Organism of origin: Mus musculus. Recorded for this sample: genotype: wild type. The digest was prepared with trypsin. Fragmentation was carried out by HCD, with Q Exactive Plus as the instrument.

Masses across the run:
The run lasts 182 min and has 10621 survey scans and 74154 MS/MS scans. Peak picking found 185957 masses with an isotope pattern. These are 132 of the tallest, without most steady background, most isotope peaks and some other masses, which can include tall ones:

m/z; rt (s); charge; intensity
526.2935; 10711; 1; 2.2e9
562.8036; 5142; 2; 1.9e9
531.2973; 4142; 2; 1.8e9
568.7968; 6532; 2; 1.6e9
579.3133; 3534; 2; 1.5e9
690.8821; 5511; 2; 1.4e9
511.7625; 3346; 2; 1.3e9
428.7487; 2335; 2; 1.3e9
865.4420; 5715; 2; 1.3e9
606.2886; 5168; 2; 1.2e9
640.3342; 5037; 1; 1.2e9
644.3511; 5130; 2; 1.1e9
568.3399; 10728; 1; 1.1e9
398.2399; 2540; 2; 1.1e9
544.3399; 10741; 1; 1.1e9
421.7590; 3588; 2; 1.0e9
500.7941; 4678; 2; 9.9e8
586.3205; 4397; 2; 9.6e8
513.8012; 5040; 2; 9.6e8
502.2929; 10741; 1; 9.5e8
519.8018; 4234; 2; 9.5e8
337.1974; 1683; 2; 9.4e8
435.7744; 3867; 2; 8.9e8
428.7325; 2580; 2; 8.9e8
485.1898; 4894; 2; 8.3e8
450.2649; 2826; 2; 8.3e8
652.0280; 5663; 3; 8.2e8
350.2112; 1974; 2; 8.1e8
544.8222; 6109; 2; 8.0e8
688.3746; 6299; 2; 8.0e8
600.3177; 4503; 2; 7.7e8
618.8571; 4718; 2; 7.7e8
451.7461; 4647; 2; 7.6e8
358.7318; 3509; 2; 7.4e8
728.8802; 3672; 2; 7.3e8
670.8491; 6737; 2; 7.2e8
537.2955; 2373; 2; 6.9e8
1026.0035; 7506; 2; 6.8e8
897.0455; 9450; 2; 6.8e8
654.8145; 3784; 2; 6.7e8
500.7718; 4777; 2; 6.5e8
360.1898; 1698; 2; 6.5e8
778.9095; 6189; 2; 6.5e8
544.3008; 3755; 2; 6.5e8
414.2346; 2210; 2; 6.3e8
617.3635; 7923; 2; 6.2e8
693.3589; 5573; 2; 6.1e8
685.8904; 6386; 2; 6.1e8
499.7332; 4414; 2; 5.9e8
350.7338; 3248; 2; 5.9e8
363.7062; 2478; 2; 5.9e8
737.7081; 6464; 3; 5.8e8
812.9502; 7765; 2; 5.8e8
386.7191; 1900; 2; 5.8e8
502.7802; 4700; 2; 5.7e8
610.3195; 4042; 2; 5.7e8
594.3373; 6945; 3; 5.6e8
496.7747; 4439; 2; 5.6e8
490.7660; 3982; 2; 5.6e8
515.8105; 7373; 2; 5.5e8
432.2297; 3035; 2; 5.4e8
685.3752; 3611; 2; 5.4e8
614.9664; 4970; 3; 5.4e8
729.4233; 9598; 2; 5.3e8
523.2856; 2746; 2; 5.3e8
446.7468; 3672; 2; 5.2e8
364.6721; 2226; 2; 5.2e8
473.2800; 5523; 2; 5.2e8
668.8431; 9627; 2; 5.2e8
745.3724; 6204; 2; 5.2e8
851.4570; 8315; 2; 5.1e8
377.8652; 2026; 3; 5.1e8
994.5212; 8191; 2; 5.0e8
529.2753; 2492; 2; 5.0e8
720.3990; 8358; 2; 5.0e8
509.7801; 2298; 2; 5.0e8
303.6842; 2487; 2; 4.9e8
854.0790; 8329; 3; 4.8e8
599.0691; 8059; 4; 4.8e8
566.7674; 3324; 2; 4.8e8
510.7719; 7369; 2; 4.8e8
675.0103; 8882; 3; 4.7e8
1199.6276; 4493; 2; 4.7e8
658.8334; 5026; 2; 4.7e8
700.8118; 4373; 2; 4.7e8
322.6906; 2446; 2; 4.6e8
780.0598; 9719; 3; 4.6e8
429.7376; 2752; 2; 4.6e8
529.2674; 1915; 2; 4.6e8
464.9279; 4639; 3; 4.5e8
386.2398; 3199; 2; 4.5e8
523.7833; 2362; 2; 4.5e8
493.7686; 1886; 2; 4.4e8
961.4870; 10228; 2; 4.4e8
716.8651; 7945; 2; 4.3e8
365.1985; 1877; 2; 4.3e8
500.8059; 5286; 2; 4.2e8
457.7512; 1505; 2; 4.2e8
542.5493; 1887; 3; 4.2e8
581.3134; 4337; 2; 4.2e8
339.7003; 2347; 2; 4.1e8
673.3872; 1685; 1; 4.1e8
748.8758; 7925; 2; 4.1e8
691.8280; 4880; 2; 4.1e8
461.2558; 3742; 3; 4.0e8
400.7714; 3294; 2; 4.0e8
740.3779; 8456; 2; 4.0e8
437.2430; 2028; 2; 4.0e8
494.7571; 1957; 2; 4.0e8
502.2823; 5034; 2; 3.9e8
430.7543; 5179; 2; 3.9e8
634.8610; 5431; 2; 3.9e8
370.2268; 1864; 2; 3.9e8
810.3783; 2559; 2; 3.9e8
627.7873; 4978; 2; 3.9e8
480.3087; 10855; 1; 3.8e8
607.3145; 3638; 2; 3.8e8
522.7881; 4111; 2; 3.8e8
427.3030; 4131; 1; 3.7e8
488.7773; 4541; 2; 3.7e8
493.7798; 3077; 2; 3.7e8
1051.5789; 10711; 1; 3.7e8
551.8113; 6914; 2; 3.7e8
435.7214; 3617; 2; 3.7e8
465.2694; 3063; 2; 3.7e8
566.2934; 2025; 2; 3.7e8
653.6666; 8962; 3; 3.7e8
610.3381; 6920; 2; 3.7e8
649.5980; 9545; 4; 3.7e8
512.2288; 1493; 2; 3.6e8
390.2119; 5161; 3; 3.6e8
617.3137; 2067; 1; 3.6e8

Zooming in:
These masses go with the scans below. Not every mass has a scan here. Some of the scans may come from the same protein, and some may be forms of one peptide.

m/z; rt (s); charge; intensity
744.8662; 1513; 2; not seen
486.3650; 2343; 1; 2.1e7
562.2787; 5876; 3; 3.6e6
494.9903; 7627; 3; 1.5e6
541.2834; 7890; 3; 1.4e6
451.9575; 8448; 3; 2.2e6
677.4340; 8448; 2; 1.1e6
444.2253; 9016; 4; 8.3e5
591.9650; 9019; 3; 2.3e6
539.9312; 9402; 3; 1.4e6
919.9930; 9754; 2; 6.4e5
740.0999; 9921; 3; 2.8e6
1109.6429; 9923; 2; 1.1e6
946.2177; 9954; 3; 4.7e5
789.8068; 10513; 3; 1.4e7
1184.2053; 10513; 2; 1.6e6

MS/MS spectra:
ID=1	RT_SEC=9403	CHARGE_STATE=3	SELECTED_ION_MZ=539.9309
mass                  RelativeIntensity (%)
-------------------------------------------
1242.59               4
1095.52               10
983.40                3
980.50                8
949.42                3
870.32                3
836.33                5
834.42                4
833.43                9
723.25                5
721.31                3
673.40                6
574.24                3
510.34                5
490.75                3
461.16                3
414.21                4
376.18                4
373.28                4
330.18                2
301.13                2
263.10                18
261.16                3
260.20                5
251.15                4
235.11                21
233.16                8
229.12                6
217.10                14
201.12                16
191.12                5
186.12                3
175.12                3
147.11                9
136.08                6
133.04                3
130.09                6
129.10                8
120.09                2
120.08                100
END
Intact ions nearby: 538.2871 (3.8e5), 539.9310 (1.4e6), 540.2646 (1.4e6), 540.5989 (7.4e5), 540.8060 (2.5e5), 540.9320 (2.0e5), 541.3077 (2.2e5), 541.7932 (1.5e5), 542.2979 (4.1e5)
Identified fragments: 147.11 -> y1 +K, 260.20 -> y2 +L, 373.28 -> y3 +L, 510.34 -> y4 +H, 673.40 -> y5 +Y, 833.43 -> y6 +C[+57.0215], 980.50 -> y7 +F, 490.75 -> y7++, 1095.52 -> y8 +D, 1242.59 -> y9 +F, 263.10 -> b2 +FD, 376.18 -> b3 +L, 129.10 -> y1-H2O, 130.09 -> y1-NH3, 235.11 -> a2, 201.12 -> int(DL-CO), 229.12 -> int(DL), 233.16 -> int(LF-CO), 251.15 -> int(HL), 261.16 -> int(LF), 301.13 -> int(YH), 414.21 -> int(YHL), 461.16 -> int(C[+57.0215]YH), 574.24 -> int(C[+57.0215]YHL), 120.08 -> Imm-F, 133.04 -> Imm-C(cam), 136.08 -> Imm-Y
Rank 1: FDLFDFC[+57.0215]YHLLK - secure, 99%

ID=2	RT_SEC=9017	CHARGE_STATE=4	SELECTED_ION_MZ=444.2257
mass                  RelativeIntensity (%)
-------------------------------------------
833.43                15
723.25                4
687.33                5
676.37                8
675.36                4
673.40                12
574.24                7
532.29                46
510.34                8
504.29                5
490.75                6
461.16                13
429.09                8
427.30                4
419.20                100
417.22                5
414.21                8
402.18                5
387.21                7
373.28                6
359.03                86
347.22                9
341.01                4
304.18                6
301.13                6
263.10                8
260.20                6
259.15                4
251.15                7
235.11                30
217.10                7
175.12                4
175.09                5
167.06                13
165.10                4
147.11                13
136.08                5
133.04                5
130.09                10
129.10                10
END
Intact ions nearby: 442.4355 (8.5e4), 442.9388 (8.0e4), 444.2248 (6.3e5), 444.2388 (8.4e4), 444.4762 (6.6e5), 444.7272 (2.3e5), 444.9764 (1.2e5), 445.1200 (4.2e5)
Relative to scan 1, this peptide measures about 156.10 Da heavier. The peaks in common include that scan's y1, y2, y3, y4, y5, y6 and y7++. Shifted by that mass: scan 1's b2 to 419.20 (b3 here), b3 to 532.29 (b4 here).
Identified fragments: 147.11 -> y1 +K, 260.20 -> y2 +L, 373.28 -> y3 +L, 510.34 -> y4 +H, 673.40 -> y5 +Y, 833.43 -> y6 +C[+57.0215], 417.22 -> y6++, 490.75 -> y7++ +F, 304.18 -> b2 +RF, 419.20 -> b3 +D, 532.29 -> b4 +L, 129.10 -> y1-H2O, 130.09 -> y1-NH3, 402.18 -> b3-NH3, 504.29 -> a4, 235.11 -> int(FD-CO), 251.15 -> int(HL), 263.10 -> int(FD), 301.13 -> int(YH), 414.21 -> int(YHL), 461.16 -> int(C[+57.0215]YH), 574.24 -> int(C[+57.0215]YHL), 133.04 -> Imm-C(cam), 136.08 -> Imm-Y
Rank 1: RFDLFDFC[+57.0215]YHLLK - secure, 99%

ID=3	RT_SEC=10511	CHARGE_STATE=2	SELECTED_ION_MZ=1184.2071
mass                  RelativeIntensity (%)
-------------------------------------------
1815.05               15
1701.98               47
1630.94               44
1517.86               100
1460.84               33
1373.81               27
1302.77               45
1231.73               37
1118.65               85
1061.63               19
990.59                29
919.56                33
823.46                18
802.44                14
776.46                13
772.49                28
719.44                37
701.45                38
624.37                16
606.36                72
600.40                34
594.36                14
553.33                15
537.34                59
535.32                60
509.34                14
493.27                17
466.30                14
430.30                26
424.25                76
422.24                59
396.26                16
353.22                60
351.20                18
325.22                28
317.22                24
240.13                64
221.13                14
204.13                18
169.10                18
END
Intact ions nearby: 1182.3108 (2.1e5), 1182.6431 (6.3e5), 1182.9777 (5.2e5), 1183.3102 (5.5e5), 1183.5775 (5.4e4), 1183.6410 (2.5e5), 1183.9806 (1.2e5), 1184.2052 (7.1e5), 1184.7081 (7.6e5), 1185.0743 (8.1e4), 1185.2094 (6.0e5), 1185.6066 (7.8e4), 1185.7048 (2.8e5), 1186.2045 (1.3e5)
Identified fragments: 204.13 -> y2 +GK, 317.22 -> y3 +L, 430.30 -> y4 +L, 600.40 -> y6 +GL, 701.45 -> y7 +T, 772.49 -> y8 +A, 919.56 -> y9 +F, 990.59 -> y10 +A, 1061.63 -> y11 +A, 1118.65 -> y12 +G, 1231.73 -> y13 +L, 1302.77 -> y14 +A, 1373.81 -> y15 +A, 1460.84 -> y16 +S, 1517.86 -> y17 +G, 1630.94 -> y18 +L, 1701.98 -> y19 +A, 1815.05 -> y20 +L, 553.33 -> b6, 535.32 -> b6-H2O, 719.44 -> b8-H2O, 169.10 -> int(PA), 240.13 -> int(PAA), 353.22 -> int(IPAA), 424.25 -> int(PAALA), 537.34 -> int(PAALAL)
Rank 1: LSIPAALALGSAALGAAFATGLLLGK - secure, 99%

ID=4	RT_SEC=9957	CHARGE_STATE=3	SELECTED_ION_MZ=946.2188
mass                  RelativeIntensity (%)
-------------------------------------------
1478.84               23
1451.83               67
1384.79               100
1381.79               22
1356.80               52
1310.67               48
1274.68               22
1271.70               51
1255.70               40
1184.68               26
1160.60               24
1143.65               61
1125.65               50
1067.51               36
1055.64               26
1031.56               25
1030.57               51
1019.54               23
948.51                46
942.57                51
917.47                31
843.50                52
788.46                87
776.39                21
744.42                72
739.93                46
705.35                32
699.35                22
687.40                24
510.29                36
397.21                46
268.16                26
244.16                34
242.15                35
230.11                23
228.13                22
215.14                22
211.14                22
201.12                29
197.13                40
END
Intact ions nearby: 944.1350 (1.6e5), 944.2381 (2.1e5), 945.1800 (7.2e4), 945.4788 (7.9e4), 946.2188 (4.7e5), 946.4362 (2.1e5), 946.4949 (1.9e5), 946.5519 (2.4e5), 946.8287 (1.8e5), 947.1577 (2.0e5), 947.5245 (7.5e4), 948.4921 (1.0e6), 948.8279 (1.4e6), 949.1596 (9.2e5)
Identified fragments: 687.40 -> y6, 744.42 -> y7 +G, 843.50 -> y8 +V, 942.57 -> y9 +V, 1055.64 -> y10 +I, 1184.68 -> y11 +E, 1255.70 -> y12 +A, 1451.83 -> y14 +PV, 917.47 -> b8, 1030.57 -> b9 +L, 1143.65 -> b10 +I, 1271.70 -> b11 +Q, 1384.79 -> b12 +L, 1125.65 -> b10-H2O, 1356.80 -> a12, 197.13 -> int(PV), 201.12 -> int(SI), 211.14 -> int(LP), 242.15 -> int(QL), 268.16 -> int(PVA), 397.21 -> int(PVAE), 510.29 -> int(PVAEI)
Rank 1: FSIIRN[+0.9840]GQLIQLPVAEIVVGDIAQIK at M+1 - probable, 85%; alternatively another sequence or form - outside chance, 15%

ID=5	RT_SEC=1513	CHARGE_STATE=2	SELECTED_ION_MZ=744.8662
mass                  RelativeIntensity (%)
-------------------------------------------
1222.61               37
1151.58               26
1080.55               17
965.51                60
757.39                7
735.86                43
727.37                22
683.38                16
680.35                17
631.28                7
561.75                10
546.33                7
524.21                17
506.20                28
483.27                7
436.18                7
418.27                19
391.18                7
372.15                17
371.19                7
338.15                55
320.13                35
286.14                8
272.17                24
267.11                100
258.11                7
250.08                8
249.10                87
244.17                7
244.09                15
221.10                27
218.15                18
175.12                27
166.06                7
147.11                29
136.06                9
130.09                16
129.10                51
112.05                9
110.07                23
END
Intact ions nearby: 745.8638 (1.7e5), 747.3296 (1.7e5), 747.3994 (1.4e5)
Identified fragments: 147.11 -> y1 +K, 218.15 -> y2 +A, 418.27 -> y4 +SL, 546.33 -> y5 +Q, 683.38 -> y6 +H, 965.51 -> y9 +GPQ, 483.27 -> y9++, 1080.55 -> y10 +D, 1151.58 -> y11 +A, 1222.61 -> y12 +A, 680.35 -> y13++ +H, 267.11 -> b2 +EH, 338.15 -> b3 +A, 524.21 -> b5 +AD, 129.10 -> y1-H2O, 130.09 -> y1-NH3, 249.10 -> b2-H2O, 320.13 -> b3-H2O, 391.18 -> b4-H2O, 506.20 -> b5-H2O, 735.86 -> parent-H2O++, 244.09 -> int(ADG), 258.11 -> int(AAD), 110.07 -> Imm-H
Rank 1: EHAADGPQHQSLAK - secure, 99%

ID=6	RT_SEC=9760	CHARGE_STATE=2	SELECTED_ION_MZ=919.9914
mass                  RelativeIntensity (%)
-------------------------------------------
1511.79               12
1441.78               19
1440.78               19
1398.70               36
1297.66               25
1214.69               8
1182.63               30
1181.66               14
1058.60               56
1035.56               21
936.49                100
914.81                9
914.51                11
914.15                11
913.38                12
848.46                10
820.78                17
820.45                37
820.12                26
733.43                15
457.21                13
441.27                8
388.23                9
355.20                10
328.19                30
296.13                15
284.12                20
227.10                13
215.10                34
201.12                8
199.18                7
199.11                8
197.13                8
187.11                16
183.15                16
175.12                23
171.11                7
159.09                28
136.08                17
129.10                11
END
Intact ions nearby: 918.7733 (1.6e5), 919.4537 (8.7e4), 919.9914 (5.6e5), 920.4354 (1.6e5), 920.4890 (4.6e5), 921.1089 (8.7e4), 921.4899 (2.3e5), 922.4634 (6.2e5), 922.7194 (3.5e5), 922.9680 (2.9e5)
Identified fragments: 175.12 -> y1 +R, 936.49 -> y8, 1035.56 -> y9 +V, 1182.63 -> y10 +F, 1297.66 -> y11 +D, 1398.70 -> y12 +T, 1511.79 -> y13 +L, 215.10 -> b2 +DV, 328.19 -> b3 +L, 441.27 -> b4 +L, 187.11 -> a2, 171.11 -> int(AV), 197.13 -> int(VP), 136.08 -> Imm-Y
Rank 1: DVLLTDFVPSMAVYIR - secure, 99%

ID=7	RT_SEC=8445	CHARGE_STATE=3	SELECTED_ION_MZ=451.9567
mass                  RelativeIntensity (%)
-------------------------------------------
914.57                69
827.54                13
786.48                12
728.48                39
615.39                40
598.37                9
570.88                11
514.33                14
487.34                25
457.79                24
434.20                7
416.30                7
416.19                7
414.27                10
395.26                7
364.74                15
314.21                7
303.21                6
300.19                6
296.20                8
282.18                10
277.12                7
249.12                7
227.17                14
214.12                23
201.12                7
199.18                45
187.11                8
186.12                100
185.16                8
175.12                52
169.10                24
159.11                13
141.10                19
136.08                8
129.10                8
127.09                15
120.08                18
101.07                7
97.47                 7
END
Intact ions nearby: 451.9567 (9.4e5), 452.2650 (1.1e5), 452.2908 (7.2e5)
Identified fragments: 303.21 -> y2 +RK, 416.30 -> y3 +I, 487.34 -> y4 +A, 615.39 -> y5 +Q, 728.48 -> y6 +L, 364.74 -> y6++, 827.54 -> y7 +V, 414.27 -> y7++, 914.57 -> y8 +S, 457.79 -> y8++, 514.33 -> y9++ +I, 570.88 -> y10++ +L, 214.12 -> b2 +NV, 129.10 -> y1-H2O, 598.37 -> y5-NH3, 186.12 -> a2, 159.11 -> int(SV-CO), 169.10 -> int(SV-H2O), 187.11 -> int(SV), 199.18 -> int(LI-CO), 201.12 -> int(IS), 227.17 -> int(LI), 282.18 -> int(ISV-H2O), 296.20 -> int(LIS-H2O), 300.19 -> int(ISV), 314.21 -> int(LIS), 101.07 -> Imm-Q
Rank 1: NVLISVLQAIRK - secure, 99%

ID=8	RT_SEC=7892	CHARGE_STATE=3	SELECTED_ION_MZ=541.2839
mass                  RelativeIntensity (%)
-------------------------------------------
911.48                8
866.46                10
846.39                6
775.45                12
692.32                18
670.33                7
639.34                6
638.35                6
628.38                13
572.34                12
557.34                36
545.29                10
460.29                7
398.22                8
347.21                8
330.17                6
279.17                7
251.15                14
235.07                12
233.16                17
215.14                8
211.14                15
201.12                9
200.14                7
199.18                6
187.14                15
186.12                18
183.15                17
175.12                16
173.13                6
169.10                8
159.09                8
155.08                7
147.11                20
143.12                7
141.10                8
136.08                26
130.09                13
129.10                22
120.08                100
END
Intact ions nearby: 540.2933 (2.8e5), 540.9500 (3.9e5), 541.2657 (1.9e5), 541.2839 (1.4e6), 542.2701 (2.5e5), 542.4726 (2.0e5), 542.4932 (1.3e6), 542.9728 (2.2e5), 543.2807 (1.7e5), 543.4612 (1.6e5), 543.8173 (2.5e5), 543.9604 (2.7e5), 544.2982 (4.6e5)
Identified fragments: 175.12 -> y1 +R, 347.21 -> y3 +TA, 460.29 -> y4 +L, 557.34 -> y5 +P, 279.17 -> y5++, 628.38 -> y6 +A, 775.45 -> y7 +F, 251.15 -> b2 +LH, 398.22 -> b3 +F, 545.29 -> b4 +F, 692.32 -> b5 +M[+15.9949], 846.39 -> b7 +PG, 141.10 -> int(AP-CO), 155.08 -> int(PG), 169.10 -> int(AP), 183.15 -> int(PL-CO), 187.14 -> int(LT-CO), 211.14 -> int(PL), 215.14 -> int(LT), 120.08 -> Imm-F
Rank 1: LHFFM[+15.9949]PGFAPLTAR at M+1 - probable, 90%

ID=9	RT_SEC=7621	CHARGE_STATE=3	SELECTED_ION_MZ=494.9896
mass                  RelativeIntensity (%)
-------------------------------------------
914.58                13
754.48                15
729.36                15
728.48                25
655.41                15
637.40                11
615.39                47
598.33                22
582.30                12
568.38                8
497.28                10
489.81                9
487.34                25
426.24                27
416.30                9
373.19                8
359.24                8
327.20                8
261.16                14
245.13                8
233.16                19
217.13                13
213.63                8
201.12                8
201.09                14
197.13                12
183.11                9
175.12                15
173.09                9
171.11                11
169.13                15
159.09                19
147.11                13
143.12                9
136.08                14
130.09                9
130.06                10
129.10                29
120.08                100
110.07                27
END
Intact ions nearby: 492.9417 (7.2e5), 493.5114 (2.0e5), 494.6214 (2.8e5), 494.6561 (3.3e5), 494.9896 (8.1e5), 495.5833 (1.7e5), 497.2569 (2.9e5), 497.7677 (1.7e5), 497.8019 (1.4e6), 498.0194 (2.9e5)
Identified fragments: 147.11 -> y1 +K, 416.30 -> y3 +IR, 615.39 -> y5 +QA, 728.48 -> y6 +L, 914.58 -> y8 +SV, 568.38 -> b5, 655.41 -> b6 +S, 754.48 -> b7 +V, 129.10 -> y1-H2O, 130.09 -> y1-NH3, 637.40 -> b6-H2O, 327.20 -> int(NVL)
Rank 1: KNVLISVLQAIRK at M+1 - secure, 99%

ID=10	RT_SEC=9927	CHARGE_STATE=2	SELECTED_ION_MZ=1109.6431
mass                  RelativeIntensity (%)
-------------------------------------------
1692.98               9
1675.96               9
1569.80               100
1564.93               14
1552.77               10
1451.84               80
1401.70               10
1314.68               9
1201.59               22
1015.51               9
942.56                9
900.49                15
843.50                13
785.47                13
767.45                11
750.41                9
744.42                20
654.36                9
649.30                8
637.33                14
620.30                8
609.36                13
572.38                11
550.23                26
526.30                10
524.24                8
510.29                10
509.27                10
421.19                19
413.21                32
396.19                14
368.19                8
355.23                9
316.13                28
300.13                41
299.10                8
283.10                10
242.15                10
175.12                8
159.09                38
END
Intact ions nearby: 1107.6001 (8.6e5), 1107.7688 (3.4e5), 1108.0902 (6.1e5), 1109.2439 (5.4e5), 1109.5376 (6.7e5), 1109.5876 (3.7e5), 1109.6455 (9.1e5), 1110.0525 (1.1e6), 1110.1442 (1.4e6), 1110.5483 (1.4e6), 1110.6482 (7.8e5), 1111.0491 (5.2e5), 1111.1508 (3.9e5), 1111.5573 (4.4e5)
Identified fragments: 572.38 -> y5, 744.42 -> y7 +GD, 843.50 -> y8 +V, 942.56 -> y9 +V, 1451.84 -> y14, 1564.93 -> y15 +L, 1692.98 -> y16 +Q, 300.13 -> b3 +NGQ, 413.21 -> b4 +L, 526.30 -> b5 +I, 654.36 -> b6 +Q, 767.45 -> b7 +L, 1675.96 -> y16-NH3, 283.10 -> b3-NH3, 396.19 -> b4-NH3, 509.27 -> b5-NH3, 637.33 -> b6-NH3, 750.41 -> b7-NH3, 242.15 -> int(QL), 355.23 -> int(QLI), 510.29 -> int(PVAEI), 609.36 -> int(PVAEIV)
Rank 1: NGQLIQLPVAEIVVGDIAQIK - probable, 90%
Another precursor seems to contribute: SFWEVPASIWDDINNVGLR, charge 2, m/z 1109.55; its peaks: 175.12 -> y1, 421.19 -> b3, 550.23 -> b4, 649.30 -> b5, 900.49 -> y8, 1015.51 -> y9, 1201.59 -> y10, 1314.68 -> y11, 1401.70 -> y12, 1569.80 -> y14

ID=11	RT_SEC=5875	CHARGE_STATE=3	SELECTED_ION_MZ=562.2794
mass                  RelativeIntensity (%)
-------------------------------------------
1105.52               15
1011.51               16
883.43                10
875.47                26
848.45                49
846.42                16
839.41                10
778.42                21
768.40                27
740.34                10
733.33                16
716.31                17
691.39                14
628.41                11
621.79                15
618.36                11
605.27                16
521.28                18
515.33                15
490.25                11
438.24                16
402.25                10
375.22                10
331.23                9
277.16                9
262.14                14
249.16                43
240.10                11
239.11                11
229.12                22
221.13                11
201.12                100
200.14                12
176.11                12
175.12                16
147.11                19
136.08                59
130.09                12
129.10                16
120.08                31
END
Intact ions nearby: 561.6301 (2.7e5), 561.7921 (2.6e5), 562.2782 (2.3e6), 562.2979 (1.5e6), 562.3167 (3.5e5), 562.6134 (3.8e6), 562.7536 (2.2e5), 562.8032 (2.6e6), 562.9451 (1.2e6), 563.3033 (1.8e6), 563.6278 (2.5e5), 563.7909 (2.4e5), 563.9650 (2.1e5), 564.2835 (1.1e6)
Identified fragments: 147.11 -> y1 +K, 262.14 -> y2 +D, 375.22 -> y3 +L, 490.25 -> y4 +D, 605.27 -> y5 +D, 733.33 -> y6 +Q, 846.42 -> y7 +I, 1105.52 -> y9 +C[+57.0215]V, 621.79 -> y10++ +H, 229.12 -> b2 +DL, 740.34 -> b6, 839.41 -> b7 +V, 129.10 -> y1-H2O, 130.09 -> y1-NH3, 716.31 -> y6-NH3, 201.12 -> a2
Rank 1: DLLTHC[+57.0215]VIQDDLDK - secure, 99%

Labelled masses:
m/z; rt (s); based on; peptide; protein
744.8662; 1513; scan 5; EHAADGPQHQSLAK; Akap12
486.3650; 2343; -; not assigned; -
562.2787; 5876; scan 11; DLLTHC[+57.0215]VIQDDLDK; Acot11
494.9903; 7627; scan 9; KNVLISVLQAIRK at M+1; Cyfip2
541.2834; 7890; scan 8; LHFFM[+15.9949]PGFAPLTAR at M+1; Tubb3 (or a close relative)
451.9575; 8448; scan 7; NVLISVLQAIRK; Cyfip2
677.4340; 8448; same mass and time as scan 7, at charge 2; NVLISVLQAIRK; Cyfip2
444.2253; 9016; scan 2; RFDLFDFC[+57.0215]YHLLK; Cyfip2
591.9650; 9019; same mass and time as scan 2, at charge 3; RFDLFDFC[+57.0215]YHLLK; Cyfip2
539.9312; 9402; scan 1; FDLFDFC[+57.0215]YHLLK; Cyfip2
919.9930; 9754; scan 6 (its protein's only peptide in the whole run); DVLLTDFVPSMAVYIR; Dhrs7b (rests on one peptide)
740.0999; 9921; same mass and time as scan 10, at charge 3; NGQLIQLPVAEIVVGDIAQIK; Atp2b4
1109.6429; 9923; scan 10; NGQLIQLPVAEIVVGDIAQIK; Atp2b4
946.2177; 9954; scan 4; FSIIRN[+0.9840]GQLIQLPVAEIVVGDIAQIK at M+1; Atp2b4
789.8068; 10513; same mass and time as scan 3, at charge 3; LSIPAALALGSAALGAAFATGLLLGK; Comtd1
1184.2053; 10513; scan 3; LSIPAALALGSAALGAAFATGLLLGK; Comtd1

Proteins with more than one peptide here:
- Scans 1, 2, 7 and 9: 4 peptides of Cytoplasmic FMR1-interacting protein 2 (Cyfip2, Q5SQX6). These scans cover residues 503-515 and 1172-1184 of its 1253 residues.
- Scans 4 and 10: 2 peptides of Plasma membrane calcium-transporting ATPase 4 (Atp2b4, Q6Q477). These scans cover residues 190-215 of its 1205 residues.